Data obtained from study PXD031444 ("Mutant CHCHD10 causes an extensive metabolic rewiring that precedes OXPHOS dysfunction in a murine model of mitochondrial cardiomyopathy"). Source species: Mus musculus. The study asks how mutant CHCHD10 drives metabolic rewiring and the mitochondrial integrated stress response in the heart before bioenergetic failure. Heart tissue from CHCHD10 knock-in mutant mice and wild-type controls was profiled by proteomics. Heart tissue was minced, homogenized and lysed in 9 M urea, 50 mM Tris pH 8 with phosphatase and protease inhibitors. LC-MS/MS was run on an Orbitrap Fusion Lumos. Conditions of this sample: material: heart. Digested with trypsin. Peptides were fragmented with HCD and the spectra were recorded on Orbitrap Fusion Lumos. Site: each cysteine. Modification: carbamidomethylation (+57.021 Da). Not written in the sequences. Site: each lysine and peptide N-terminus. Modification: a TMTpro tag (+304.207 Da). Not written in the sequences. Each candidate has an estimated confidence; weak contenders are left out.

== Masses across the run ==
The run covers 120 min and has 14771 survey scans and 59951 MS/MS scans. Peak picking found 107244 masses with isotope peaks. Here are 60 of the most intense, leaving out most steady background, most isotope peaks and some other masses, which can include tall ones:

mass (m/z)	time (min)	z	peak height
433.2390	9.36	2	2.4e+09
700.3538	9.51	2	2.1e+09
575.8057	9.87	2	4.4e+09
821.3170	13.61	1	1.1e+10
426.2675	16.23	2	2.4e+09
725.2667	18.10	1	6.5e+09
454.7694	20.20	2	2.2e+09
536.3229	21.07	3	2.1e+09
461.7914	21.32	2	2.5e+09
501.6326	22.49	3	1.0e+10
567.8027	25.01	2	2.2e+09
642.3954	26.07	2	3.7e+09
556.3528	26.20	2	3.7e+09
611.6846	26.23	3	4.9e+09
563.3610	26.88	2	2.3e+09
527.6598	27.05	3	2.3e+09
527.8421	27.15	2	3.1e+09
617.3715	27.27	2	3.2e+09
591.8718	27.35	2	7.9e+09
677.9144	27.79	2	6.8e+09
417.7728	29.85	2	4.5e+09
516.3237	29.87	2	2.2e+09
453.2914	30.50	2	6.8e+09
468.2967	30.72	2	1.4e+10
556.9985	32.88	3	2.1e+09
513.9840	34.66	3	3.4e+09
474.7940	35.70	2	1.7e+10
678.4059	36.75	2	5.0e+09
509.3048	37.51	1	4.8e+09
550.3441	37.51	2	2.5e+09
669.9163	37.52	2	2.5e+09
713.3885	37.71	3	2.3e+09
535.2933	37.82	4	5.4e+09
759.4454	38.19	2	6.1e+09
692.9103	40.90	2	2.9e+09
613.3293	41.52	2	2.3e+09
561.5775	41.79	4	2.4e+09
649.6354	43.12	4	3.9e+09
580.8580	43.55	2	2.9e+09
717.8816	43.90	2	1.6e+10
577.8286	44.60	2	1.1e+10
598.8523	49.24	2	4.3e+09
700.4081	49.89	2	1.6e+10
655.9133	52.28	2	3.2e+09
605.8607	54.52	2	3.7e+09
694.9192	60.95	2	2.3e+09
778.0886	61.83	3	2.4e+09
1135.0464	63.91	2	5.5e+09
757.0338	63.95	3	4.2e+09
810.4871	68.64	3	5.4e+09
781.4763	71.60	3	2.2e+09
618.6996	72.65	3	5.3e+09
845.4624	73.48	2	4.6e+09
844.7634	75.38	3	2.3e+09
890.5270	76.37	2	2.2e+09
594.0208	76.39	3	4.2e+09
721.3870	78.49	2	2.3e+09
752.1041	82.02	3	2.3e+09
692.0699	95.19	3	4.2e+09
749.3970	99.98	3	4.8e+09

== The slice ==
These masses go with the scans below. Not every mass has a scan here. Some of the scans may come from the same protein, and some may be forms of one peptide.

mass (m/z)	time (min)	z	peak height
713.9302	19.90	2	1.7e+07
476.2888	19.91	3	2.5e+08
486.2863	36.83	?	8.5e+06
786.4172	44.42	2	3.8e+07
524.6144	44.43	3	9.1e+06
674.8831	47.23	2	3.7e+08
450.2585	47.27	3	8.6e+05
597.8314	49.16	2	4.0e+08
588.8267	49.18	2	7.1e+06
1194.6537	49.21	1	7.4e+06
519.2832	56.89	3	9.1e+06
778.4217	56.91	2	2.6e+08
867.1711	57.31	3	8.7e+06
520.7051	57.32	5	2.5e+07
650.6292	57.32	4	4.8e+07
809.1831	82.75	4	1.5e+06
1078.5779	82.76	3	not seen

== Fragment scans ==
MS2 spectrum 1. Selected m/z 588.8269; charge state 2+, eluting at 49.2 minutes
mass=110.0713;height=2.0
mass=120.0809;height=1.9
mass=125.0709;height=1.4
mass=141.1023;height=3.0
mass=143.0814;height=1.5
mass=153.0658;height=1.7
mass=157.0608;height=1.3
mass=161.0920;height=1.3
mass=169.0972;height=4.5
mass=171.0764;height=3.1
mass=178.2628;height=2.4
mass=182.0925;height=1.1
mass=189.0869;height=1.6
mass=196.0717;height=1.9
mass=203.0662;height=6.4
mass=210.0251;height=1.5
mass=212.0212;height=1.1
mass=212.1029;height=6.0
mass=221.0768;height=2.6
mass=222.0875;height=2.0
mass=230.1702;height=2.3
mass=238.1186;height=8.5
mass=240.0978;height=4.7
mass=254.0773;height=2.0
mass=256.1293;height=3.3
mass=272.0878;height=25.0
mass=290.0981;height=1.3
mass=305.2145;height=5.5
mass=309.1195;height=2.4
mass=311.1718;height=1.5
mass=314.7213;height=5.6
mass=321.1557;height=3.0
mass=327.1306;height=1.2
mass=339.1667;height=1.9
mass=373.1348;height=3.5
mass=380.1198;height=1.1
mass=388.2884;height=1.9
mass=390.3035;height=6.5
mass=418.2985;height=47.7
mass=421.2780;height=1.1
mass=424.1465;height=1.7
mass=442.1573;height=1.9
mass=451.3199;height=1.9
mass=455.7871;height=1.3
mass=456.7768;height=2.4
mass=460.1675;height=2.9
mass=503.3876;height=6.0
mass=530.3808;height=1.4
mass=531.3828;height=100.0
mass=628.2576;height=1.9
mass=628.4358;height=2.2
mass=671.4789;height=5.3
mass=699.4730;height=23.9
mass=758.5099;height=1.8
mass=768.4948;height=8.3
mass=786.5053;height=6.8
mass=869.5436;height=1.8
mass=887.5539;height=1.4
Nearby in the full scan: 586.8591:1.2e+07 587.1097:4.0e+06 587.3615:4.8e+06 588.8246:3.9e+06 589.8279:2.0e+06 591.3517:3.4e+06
Fragment ions: 141.10 is internal-PA-CO, 143.08 is internal-TS(-18.01)-CO, 153.07 is internal-TS(-18.01)-H2O, 157.06 is internal-S(-18.01)S, 161.09 is internal-ST-CO, 169.10 is internal-PA, 171.08 is internal-TS(-18.01), 189.09 is internal-ST, 203.07 is y2-H2O, 221.08 is y2, 238.12 is internal-PAS-H2O, 256.13 is internal-PAS, 272.09 is y3-H2O, 290.10 is y3, 305.21 is cleaved tag, 373.13 is y4-H2O, 390.30 is a1, 418.30 is b1, 460.17 is y5-H2O, 503.39 is a2, 531.38 is b2, 628.26 is y7-H2O, 628.44 is b3, 671.48 is a4, 699.47 is b4, 758.51 is a5, 768.49 is b5-H2O, 786.51 is b5, 869.54 is b6-H2O, 887.55 is b6
Leading candidate: LIPASTS(-18.01)SD - low / LIPASTSSD(-18.01) - very low / LIPASTSS(-18.01)D - very low
From: Myomesin 2 (Myom2, Q14BI5)

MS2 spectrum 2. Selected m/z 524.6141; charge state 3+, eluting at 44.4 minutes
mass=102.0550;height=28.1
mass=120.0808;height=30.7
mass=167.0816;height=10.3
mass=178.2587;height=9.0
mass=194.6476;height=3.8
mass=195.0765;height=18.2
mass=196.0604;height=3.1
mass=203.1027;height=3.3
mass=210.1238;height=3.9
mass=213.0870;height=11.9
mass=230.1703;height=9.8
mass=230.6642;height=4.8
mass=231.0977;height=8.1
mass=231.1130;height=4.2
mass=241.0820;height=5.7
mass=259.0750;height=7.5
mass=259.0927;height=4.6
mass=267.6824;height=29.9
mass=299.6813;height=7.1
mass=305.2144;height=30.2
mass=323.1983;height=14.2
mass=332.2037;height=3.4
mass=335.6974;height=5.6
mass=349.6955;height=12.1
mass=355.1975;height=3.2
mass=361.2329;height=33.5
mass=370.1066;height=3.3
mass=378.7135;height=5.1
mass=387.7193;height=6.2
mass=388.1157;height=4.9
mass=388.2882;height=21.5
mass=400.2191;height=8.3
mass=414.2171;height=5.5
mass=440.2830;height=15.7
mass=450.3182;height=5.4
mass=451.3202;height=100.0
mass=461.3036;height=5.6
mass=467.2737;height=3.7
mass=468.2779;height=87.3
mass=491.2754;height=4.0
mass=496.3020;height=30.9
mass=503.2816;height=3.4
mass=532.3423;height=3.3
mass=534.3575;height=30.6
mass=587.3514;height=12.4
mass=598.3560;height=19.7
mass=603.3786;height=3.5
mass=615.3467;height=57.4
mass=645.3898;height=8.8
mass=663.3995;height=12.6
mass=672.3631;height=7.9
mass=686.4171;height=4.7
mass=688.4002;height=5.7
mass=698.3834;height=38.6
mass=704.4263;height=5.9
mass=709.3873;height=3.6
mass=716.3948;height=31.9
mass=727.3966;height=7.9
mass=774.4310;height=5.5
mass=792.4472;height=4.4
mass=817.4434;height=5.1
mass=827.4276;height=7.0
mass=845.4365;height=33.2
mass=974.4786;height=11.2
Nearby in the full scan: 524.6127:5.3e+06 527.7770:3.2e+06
Fragment ions: 102.06 is immonium E, 120.08 is immonium F, 203.10 is internal-TE-CO, 213.09 is internal-TE-H2O, 231.10 is internal-TE, 241.08 is internal-EE-H2O, 259.09 is internal-EE, 267.68 is y2-CH4SO++, 299.68 is y2++, 305.21 is cleaved tag, 355.20 is y3-H2O++, 440.28 is a1, 451.32 is y1, 468.28 is b1, 503.28 is precursor-CH4SO+++, 534.36 is y2-CH4SO, 587.35 is a2, 598.36 is y2, 615.35 is b2, 663.40 is y3-CH4SO, 688.40 is a3, 698.38 is b3-H2O, 709.39 is y3-H2O, 716.39 is b3, 727.40 is y3, 792.45 is y4-CH4SO, 817.44 is a4, 827.43 is b4-H2O, 845.44 is b4, 974.48 is b5
Leading candidate: YFTEEM(+15.99)K - very high
From: Myomesin 2 (Myom2, Q14BI5)

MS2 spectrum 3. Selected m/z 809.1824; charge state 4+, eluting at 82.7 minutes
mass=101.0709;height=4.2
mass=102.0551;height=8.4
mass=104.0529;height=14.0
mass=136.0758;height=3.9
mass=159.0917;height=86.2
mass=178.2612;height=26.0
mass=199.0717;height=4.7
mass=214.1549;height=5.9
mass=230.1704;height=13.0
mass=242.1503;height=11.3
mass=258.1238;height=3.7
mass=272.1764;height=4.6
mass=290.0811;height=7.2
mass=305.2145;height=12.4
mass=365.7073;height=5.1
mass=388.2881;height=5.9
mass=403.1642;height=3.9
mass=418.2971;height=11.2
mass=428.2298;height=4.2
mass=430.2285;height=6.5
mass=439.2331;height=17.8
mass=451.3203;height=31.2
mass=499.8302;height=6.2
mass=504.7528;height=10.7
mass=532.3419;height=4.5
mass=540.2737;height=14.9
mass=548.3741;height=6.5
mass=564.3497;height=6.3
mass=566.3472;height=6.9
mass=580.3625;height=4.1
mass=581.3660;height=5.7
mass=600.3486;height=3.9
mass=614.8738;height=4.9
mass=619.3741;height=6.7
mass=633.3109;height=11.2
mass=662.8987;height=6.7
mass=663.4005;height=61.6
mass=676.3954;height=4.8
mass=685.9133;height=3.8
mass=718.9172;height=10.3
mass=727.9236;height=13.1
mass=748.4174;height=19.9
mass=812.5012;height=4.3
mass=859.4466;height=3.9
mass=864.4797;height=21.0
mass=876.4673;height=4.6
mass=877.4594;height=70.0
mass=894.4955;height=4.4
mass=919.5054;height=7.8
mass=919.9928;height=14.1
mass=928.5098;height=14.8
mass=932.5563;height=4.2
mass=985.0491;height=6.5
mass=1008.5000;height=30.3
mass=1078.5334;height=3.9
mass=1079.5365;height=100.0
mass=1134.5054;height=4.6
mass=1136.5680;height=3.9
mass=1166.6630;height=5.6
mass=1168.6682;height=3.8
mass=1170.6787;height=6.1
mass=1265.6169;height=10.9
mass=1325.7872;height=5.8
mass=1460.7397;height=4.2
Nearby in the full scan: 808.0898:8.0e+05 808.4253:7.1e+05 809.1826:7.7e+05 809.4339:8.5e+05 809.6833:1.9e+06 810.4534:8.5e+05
Fragment ions: 101.07 is immonium Q, 102.06 is immonium E, 104.05 is immonium M, 159.09 is immonium W, 214.15 is internal-LQ-CO, 242.15 is internal-LQ, 258.12 is internal-AW, 290.08 is internal-CE, 305.21 is cleaved tag, 403.16 is internal-ICE, 418.30 is b1, 428.23 is internal-WLQ, 451.32 is y1, 499.83 is y3++, 532.34 is b3, 564.35 is y4++, 566.35 is y2, 614.87 is y5++, 619.37 is b4, 663.40 is y6++, 718.92 is y7-H2O++, 727.92 is y7++, 748.42 is b5, 859.45 is b6-H2O, 864.48 is y9++, 877.46 is b6, 919.51 is y10-H2O++, 919.99 is y10-NH3++, 928.51 is y10++, 985.05 is y11++, 1008.50 is b7, 1079.54 is b8, 1265.62 is b9, 1325.79 is y6
Leading candidate: IGGSEEMAWLQICEPTEKDK - very high
From: Myomesin 2 (Myom2, Q14BI5)

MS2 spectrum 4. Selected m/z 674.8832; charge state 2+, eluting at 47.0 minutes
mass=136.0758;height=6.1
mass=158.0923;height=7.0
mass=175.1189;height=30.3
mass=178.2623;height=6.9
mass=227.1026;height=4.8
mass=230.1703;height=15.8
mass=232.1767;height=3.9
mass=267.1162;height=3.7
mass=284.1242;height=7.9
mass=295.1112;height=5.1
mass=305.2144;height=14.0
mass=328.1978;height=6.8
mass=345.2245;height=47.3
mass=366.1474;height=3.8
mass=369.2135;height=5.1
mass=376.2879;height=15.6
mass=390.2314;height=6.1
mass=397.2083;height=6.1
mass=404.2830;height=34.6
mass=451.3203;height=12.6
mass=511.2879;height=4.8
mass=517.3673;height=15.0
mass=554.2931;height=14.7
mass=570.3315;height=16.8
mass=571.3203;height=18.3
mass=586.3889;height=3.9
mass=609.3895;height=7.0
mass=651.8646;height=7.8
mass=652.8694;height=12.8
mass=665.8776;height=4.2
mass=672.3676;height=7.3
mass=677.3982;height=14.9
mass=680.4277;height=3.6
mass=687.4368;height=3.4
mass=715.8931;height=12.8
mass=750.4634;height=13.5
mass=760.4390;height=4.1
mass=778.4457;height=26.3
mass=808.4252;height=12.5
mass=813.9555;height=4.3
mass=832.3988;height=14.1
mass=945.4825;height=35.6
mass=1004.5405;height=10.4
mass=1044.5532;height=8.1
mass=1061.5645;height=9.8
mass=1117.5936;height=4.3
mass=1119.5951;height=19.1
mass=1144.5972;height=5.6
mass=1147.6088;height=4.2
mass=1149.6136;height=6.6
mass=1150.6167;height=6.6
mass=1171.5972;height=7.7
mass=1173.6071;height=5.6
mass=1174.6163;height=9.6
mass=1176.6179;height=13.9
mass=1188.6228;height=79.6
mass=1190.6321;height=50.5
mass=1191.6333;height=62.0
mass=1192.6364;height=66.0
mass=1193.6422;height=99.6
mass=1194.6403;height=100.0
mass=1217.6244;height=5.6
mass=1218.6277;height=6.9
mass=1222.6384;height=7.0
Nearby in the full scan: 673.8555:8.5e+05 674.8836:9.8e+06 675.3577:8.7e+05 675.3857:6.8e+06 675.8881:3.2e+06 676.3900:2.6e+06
Fragment ions: 158.09 is y1-NH3, 175.12 is y1, 284.12 is internal-PEG, 305.21 is cleaved tag, 328.20 is y3-NH3, 345.22 is y3, 376.29 is a1, 397.21 is internal-PEGI, 404.28 is b1, 517.37 is b2, 554.29 is y5-NH3, 571.32 is y5, 665.88 is precursor-H2O++, 672.37 is y6, 677.40 is b3, 760.44 is b4-H2O, 778.45 is b4, 832.40 is y7, 945.48 is y8, 1004.54 is b6, 1061.56 is b7
Leading candidate: VLCTPEGIR - very high
From: Myomesin 2 (Myom2, Q14BI5)

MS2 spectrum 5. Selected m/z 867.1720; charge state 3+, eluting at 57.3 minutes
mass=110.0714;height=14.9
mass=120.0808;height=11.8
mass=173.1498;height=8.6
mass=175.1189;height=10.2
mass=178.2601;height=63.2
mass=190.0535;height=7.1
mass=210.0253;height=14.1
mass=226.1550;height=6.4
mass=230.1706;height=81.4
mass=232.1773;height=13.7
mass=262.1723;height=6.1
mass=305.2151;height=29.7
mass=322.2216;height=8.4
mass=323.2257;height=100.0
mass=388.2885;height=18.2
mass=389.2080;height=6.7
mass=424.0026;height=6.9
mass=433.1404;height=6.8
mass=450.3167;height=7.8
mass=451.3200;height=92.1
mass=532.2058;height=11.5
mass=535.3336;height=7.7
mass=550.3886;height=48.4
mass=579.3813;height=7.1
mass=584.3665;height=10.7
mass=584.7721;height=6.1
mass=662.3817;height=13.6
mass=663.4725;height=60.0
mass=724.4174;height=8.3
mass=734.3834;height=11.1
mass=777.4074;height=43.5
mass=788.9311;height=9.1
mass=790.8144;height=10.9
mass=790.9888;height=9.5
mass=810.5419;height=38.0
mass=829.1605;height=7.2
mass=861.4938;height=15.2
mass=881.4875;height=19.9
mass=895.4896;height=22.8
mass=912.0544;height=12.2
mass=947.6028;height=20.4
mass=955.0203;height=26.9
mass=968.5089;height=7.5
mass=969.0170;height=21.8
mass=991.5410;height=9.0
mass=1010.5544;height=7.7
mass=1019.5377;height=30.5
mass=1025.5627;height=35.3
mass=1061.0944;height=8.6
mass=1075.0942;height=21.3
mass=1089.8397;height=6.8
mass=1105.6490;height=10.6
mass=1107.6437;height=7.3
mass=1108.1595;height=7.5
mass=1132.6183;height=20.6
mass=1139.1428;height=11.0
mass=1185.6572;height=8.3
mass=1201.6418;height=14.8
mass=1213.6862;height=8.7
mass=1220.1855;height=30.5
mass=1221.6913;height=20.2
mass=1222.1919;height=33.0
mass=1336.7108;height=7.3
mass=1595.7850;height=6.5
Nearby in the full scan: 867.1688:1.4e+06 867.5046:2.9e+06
Fragment ions: 110.07 is immonium H, 120.08 is immonium F, 305.22 is cleaved tag, 451.32 is y1, 550.39 is y2, 663.47 is y3, 810.54 is y4, 861.49 is precursor-NH3+++, 895.49 is b10++, 947.60 is y5, 969.02 is b11++, 1025.56 is b12++, 1075.09 is b13++
Leading candidate: NDKDIELSEHFLVK - high
From: Myomesin 2 (Myom2, Q14BI5)

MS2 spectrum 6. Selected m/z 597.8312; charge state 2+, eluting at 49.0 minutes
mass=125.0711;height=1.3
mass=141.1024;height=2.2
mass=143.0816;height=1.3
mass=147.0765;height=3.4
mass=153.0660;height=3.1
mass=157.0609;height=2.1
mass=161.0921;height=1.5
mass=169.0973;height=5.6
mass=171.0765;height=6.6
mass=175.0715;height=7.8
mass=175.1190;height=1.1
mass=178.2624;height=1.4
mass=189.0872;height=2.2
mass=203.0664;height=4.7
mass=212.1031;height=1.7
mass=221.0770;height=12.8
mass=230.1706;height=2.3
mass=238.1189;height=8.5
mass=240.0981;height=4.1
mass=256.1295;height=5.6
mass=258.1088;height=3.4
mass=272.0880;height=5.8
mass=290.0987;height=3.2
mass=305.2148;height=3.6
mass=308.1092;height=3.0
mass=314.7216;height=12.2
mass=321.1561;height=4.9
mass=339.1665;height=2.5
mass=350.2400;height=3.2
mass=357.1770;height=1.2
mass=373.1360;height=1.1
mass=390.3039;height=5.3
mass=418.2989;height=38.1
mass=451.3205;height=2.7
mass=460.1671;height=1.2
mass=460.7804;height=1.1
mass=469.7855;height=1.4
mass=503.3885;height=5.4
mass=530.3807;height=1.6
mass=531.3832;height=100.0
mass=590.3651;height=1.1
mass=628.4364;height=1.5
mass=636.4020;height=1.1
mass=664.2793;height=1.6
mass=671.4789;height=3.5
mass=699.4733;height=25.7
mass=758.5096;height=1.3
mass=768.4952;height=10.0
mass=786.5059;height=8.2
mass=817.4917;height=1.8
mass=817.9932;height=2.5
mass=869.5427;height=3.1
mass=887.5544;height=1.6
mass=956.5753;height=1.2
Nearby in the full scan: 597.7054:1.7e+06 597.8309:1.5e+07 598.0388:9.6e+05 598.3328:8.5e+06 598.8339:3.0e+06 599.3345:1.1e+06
Fragment ions: 141.10 is internal-PA-CO, 147.08 is internal-SS-CO, 157.06 is internal-SS-H2O, 161.09 is internal-ST-CO, 169.10 is internal-PA, 171.08 is internal-ST-H2O, 175.07 is internal-SS, 189.09 is internal-ST, 203.07 is y2-H2O, 221.08 is y2, 238.12 is internal-PAS-H2O, 256.13 is internal-PAS, 290.10 is y3-H2O, 305.21 is cleaved tag, 308.11 is y3, 357.18 is internal-PAST, 390.30 is a1, 418.30 is b1, 503.39 is a2, 531.38 is b2, 628.44 is b3, 664.28 is y7, 671.48 is a4, 699.47 is b4, 758.51 is a5, 768.50 is b5-H2O, 786.51 is b5, 869.54 is b6-H2O, 887.55 is b6, 956.58 is b7-H2O
Leading candidate: LIPASTSSD - very high
From: Myomesin 2 (Myom2, Q14BI5)

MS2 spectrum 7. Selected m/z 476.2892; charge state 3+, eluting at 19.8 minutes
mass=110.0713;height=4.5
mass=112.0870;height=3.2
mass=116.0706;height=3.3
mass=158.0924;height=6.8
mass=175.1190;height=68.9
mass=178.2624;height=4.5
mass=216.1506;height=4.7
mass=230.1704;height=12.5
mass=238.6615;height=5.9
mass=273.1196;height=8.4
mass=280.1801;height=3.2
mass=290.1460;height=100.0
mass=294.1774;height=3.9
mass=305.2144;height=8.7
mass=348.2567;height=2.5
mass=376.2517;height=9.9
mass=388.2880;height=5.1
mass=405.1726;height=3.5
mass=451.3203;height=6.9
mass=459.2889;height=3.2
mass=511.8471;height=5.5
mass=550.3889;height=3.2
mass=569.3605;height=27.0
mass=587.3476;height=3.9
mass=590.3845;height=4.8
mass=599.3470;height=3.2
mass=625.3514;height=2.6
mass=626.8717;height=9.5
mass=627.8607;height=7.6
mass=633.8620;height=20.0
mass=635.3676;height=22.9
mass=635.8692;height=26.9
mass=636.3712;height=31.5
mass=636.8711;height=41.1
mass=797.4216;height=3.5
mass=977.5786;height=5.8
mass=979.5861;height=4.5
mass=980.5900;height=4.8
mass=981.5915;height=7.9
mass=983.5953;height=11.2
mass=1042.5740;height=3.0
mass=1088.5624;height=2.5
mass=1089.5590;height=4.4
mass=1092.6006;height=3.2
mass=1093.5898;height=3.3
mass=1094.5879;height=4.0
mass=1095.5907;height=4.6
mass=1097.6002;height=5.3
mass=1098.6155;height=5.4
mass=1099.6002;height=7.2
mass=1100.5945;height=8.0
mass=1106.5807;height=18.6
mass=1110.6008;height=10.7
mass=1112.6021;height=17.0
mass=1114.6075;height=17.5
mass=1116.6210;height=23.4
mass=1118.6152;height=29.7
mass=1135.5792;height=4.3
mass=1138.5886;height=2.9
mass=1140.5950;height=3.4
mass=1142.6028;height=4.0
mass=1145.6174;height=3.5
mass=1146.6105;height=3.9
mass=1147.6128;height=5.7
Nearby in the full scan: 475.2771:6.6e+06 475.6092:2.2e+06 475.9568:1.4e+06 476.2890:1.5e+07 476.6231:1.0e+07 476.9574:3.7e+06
Fragment ions: 112.09 is immonium R-NH3, 158.09 is y1-NH3, 175.12 is y1, 273.12 is y2-NH3, 290.15 is y2, 305.21 is cleaved tag, 348.26 is a1, 376.25 is b1, 405.17 is y3, 459.29 is b2-H2O, 511.85 is b4++, 569.36 is b5++, 590.38 is b3, 626.87 is b6++
Leading candidate: ATLKDDR - very high
From: Myomesin 2 (Myom2, Q14BI5)

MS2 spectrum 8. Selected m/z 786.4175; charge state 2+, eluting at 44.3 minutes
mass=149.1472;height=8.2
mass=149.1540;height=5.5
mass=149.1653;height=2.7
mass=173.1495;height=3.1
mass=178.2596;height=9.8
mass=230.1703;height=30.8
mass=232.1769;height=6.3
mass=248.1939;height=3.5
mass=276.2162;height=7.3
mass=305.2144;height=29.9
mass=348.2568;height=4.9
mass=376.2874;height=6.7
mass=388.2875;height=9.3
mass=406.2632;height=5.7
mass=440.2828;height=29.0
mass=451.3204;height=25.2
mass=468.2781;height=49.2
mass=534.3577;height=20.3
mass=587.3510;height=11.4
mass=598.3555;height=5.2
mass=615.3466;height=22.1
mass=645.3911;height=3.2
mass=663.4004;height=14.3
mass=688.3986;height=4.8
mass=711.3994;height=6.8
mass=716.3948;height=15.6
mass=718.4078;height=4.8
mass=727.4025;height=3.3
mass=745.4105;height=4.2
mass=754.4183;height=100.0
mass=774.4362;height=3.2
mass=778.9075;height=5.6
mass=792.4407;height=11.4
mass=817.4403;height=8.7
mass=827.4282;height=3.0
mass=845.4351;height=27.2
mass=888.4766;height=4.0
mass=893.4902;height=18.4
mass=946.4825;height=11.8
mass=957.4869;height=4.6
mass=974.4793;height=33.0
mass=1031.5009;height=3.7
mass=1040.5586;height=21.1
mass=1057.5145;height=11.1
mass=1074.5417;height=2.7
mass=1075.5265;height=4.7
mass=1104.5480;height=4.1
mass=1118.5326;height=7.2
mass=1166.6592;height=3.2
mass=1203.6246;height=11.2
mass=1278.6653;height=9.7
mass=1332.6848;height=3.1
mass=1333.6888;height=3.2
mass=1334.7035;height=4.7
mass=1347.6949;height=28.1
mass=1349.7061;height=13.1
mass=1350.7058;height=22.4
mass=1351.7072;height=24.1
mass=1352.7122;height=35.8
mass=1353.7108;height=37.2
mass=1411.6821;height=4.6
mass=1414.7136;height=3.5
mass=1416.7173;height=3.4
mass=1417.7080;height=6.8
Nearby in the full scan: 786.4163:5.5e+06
Same neutral mass as scan 2, in a different charge state and at about the same time. Recurring here: scan 2's b1, b2, b3, b4, b5, y1, y2 and y3.
Fragment ions: 305.21 is cleaved tag, 440.28 is a1, 451.32 is y1, 468.28 is b1, 534.36 is y2-CH4SO, 587.35 is a2, 598.36 is y2, 615.35 is b2, 663.40 is y3-CH4SO, 688.40 is a3, 716.39 is b3, 727.40 is y3, 754.42 is precursor-CH4SO++, 792.44 is y4-CH4SO, 817.44 is a4, 827.43 is b4-H2O, 845.44 is b4, 893.49 is y5-CH4SO, 946.48 is a5, 957.49 is y5, 974.48 is b5, 1040.56 is y6-CH4SO, 1057.51 is b6-CH4SO, 1104.55 is y6
Leading candidate: YFTEEM(+15.99)K - very high
From: Myomesin 2 (Myom2, Q14BI5)

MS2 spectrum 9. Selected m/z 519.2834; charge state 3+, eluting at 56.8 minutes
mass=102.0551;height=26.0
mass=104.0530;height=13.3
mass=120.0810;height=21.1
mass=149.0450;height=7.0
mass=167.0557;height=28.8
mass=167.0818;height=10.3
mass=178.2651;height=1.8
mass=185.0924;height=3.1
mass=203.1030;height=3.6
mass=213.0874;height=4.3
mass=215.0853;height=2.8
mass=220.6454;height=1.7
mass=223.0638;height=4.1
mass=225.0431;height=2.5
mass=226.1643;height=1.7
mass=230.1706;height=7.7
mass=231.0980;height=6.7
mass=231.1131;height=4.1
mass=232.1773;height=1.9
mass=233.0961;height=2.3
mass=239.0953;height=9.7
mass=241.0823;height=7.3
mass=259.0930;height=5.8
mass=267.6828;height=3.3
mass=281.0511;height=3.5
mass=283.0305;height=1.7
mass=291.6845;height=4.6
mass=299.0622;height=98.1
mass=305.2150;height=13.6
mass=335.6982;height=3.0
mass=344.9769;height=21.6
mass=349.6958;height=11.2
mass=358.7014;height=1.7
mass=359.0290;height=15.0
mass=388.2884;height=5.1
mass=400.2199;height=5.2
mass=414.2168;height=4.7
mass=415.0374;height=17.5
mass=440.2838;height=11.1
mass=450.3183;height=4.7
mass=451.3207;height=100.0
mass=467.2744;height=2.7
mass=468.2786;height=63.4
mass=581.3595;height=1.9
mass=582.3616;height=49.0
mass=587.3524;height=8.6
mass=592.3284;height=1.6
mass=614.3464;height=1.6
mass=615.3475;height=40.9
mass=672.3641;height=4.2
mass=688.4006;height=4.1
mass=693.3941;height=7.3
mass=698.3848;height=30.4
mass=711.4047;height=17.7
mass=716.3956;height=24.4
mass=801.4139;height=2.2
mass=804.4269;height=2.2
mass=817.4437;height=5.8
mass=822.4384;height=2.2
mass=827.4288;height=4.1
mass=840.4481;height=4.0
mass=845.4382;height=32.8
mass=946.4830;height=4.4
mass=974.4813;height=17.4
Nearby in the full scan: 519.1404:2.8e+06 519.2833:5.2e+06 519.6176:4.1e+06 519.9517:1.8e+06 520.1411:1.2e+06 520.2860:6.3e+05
Against scan 8, the neutral mass is about 15.99 Da lighter. Shared peaks include that scan's b1, b2, b3, b4, b5 and y1. Shifted by that mass: that scan's y2 to 582.36, y3 to 711.40.
Fragment ions: 102.06 is immonium E, 104.05 is immonium M, 120.08 is immonium F, 203.10 is internal-TE-CO, 213.09 is internal-TE-H2O, 226.16 is y1++, 231.10 is internal-TE, 241.08 is internal-EE-H2O, 259.09 is internal-EE, 291.68 is y2++, 305.22 is cleaved tag, 440.28 is a1, 451.32 is y1, 468.28 is b1, 582.36 is y2, 587.35 is a2, 615.35 is b2, 688.40 is a3, 693.39 is y3-H2O, 698.38 is b3-H2O, 711.40 is y3, 716.40 is b3, 817.44 is a4, 822.44 is y4-H2O, 827.43 is b4-H2O, 840.45 is y4, 845.44 is b4, 946.48 is a5, 974.48 is b5
Leading candidate: YFTEEMK - very high
From: Myomesin 2 (Myom2, Q14BI5)

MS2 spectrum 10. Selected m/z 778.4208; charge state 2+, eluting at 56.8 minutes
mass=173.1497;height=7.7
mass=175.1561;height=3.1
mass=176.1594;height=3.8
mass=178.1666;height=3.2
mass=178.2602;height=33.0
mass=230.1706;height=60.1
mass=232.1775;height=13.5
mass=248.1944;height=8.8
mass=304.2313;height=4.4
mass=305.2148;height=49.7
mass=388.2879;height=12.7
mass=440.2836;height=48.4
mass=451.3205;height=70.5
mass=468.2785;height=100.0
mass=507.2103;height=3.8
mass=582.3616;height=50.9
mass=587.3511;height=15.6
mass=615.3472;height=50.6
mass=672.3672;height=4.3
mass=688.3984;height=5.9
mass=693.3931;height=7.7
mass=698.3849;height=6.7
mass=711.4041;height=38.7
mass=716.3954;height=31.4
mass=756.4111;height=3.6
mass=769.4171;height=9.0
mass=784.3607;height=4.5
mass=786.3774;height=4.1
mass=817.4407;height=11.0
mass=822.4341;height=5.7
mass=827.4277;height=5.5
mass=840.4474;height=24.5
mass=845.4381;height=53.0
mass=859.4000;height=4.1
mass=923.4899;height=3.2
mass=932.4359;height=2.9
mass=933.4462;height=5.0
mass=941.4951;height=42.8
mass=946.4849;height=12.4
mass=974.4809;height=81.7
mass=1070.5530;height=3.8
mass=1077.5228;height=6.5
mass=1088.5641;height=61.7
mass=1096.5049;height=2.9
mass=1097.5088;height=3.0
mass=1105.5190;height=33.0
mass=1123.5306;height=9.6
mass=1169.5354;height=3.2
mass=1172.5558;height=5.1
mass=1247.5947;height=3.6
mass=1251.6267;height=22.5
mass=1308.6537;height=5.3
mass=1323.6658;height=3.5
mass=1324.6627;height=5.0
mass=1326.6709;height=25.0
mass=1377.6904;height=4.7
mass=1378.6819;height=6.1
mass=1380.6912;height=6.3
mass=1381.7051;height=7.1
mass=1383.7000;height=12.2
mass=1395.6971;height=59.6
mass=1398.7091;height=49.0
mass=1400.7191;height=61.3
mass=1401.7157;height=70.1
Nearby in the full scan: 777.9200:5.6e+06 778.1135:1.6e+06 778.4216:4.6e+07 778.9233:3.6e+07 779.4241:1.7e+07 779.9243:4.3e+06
The same neutral mass as scan 9, in a different charge state and at about the same time. The peaks in common include that scan's b2, b3, b4, b5, y1, y2, y3 and y4.
Fragment ions: 305.21 is cleaved tag, 440.28 is a1, 451.32 is y1, 468.28 is b1, 507.21 is internal-FTEE, 582.36 is y2, 587.35 is a2, 615.35 is b2, 688.40 is a3, 693.39 is y3-H2O, 698.38 is b3-H2O, 711.40 is y3, 716.40 is b3, 769.42 is precursor-H2O++, 817.44 is a4, 822.43 is y4-H2O, 827.43 is b4-H2O, 840.45 is y4, 845.44 is b4, 923.49 is y5-H2O, 941.50 is y5, 946.48 is a5, 974.48 is b5, 1070.55 is y6-H2O, 1077.52 is a6, 1088.56 is y6, 1105.52 is b6
Leading candidate: YFTEEMK - very high
From: Myomesin 2 (Myom2, Q14BI5)

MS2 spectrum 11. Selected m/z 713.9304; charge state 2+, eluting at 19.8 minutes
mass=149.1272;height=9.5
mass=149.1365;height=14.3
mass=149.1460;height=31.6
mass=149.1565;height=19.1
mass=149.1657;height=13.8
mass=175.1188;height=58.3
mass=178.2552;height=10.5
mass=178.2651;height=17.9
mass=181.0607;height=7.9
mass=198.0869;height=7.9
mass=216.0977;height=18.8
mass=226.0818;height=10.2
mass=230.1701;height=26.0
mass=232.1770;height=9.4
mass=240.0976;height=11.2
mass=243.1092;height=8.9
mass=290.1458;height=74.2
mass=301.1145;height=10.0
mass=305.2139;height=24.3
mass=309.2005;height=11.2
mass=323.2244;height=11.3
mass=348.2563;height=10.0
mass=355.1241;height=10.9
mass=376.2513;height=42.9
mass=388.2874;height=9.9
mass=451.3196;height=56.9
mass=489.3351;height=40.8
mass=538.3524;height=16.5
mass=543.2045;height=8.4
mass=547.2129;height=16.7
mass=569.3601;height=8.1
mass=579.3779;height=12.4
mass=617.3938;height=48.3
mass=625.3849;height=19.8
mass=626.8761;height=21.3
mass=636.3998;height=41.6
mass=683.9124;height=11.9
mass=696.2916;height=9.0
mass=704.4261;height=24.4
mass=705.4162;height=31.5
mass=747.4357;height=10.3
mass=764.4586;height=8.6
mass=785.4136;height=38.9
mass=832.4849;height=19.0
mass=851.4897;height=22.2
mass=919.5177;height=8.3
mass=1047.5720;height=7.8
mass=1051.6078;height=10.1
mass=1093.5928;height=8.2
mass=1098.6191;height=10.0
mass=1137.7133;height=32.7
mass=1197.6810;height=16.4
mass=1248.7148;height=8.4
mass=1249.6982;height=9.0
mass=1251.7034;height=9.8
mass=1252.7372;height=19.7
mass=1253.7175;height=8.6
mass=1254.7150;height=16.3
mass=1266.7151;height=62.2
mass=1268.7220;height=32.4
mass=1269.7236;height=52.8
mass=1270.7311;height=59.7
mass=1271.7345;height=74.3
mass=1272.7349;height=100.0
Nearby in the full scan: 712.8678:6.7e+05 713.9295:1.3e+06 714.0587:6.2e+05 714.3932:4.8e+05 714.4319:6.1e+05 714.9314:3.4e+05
Fragment ions: 175.12 is y1, 290.15 is y2, 305.21 is cleaved tag, 348.26 is a1, 376.25 is b1, 569.36 is b5++, 626.88 is b6++, 705.42 is precursor-NH3++, 1051.61 is y6, 1137.71 is b5, 1252.74 is b6
Leading candidate: ATLKDDR - low
From: Myomesin 2 (Myom2, Q14BI5), if the peptide is right

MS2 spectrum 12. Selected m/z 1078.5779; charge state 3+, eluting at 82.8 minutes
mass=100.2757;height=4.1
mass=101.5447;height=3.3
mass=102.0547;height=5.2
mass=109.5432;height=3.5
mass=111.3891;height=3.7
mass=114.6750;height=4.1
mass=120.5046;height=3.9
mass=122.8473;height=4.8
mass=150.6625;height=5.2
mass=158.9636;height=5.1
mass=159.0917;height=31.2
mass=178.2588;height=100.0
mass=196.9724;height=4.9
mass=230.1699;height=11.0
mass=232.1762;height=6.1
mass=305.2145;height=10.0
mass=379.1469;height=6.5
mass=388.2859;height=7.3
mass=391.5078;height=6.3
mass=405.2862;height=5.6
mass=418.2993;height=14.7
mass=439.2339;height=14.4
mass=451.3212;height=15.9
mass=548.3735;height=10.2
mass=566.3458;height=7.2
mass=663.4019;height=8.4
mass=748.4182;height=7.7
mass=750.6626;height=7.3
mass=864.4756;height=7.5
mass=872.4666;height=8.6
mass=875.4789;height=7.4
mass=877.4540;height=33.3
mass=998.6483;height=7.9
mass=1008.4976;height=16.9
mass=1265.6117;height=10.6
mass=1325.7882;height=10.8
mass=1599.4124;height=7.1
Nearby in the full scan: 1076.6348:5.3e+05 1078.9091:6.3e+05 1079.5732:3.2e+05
The same neutral mass as scan 3, at another charge and at about the same time. Shared peaks include scan 3's b6, b7, b9, y1, y2, y6, y6++ and y9++.
Fragment ions: 102.05 is immonium E, 159.09 is immonium W, 305.21 is cleaved tag, 418.30 is b1, 451.32 is y1, 566.35 is y2, 663.40 is y6++, 748.42 is b5, 864.48 is y9++, 875.48 is internal-PTEKD, 877.45 is b6, 998.65 is y3, 1008.50 is b7, 1265.61 is b9, 1325.79 is y6
Leading candidate: IGGSEEMAWLQICEPTEKDK - very high
From: Myomesin 2 (Myom2, Q14BI5)

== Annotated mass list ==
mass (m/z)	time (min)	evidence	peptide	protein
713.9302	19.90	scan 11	ATLKDDR (only a guess)	Myom2, if the peptide is right
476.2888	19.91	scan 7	ATLKDDR	Myom2
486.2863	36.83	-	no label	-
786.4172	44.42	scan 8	YFTEEM(+15.99)K	Myom2
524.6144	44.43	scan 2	YFTEEM(+15.99)K	Myom2
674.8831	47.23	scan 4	VLCTPEGIR	Myom2
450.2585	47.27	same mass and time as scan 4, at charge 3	VLCTPEGIR	Myom2
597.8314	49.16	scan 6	LIPASTSSD	Myom2
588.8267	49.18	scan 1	LIPASTS(-18.01)SD (site uncertain)	Myom2
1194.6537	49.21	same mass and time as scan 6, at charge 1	LIPASTSSD	Myom2
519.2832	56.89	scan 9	YFTEEMK	Myom2
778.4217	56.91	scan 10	YFTEEMK	Myom2
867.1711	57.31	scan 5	NDKDIELSEHFLVK	Myom2
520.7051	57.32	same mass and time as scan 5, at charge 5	NDKDIELSEHFLVK	Myom2
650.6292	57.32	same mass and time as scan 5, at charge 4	NDKDIELSEHFLVK	Myom2
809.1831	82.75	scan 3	IGGSEEMAWLQICEPTEKDK	Myom2
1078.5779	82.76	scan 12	IGGSEEMAWLQICEPTEKDK	Myom2

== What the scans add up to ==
- Scans 1, 2, 3, 4, 5, 6, 7, 8, 9, 10 and 12: 6 peptides of Myomesin 2 (Myom2, Q14BI5). These scans cover residues 1200-1206, 1240-1248, 1255-1261, 1279-1298, 1381-1394 and 1455-1463 of its 1463 residues. Scan 11 may belong here too.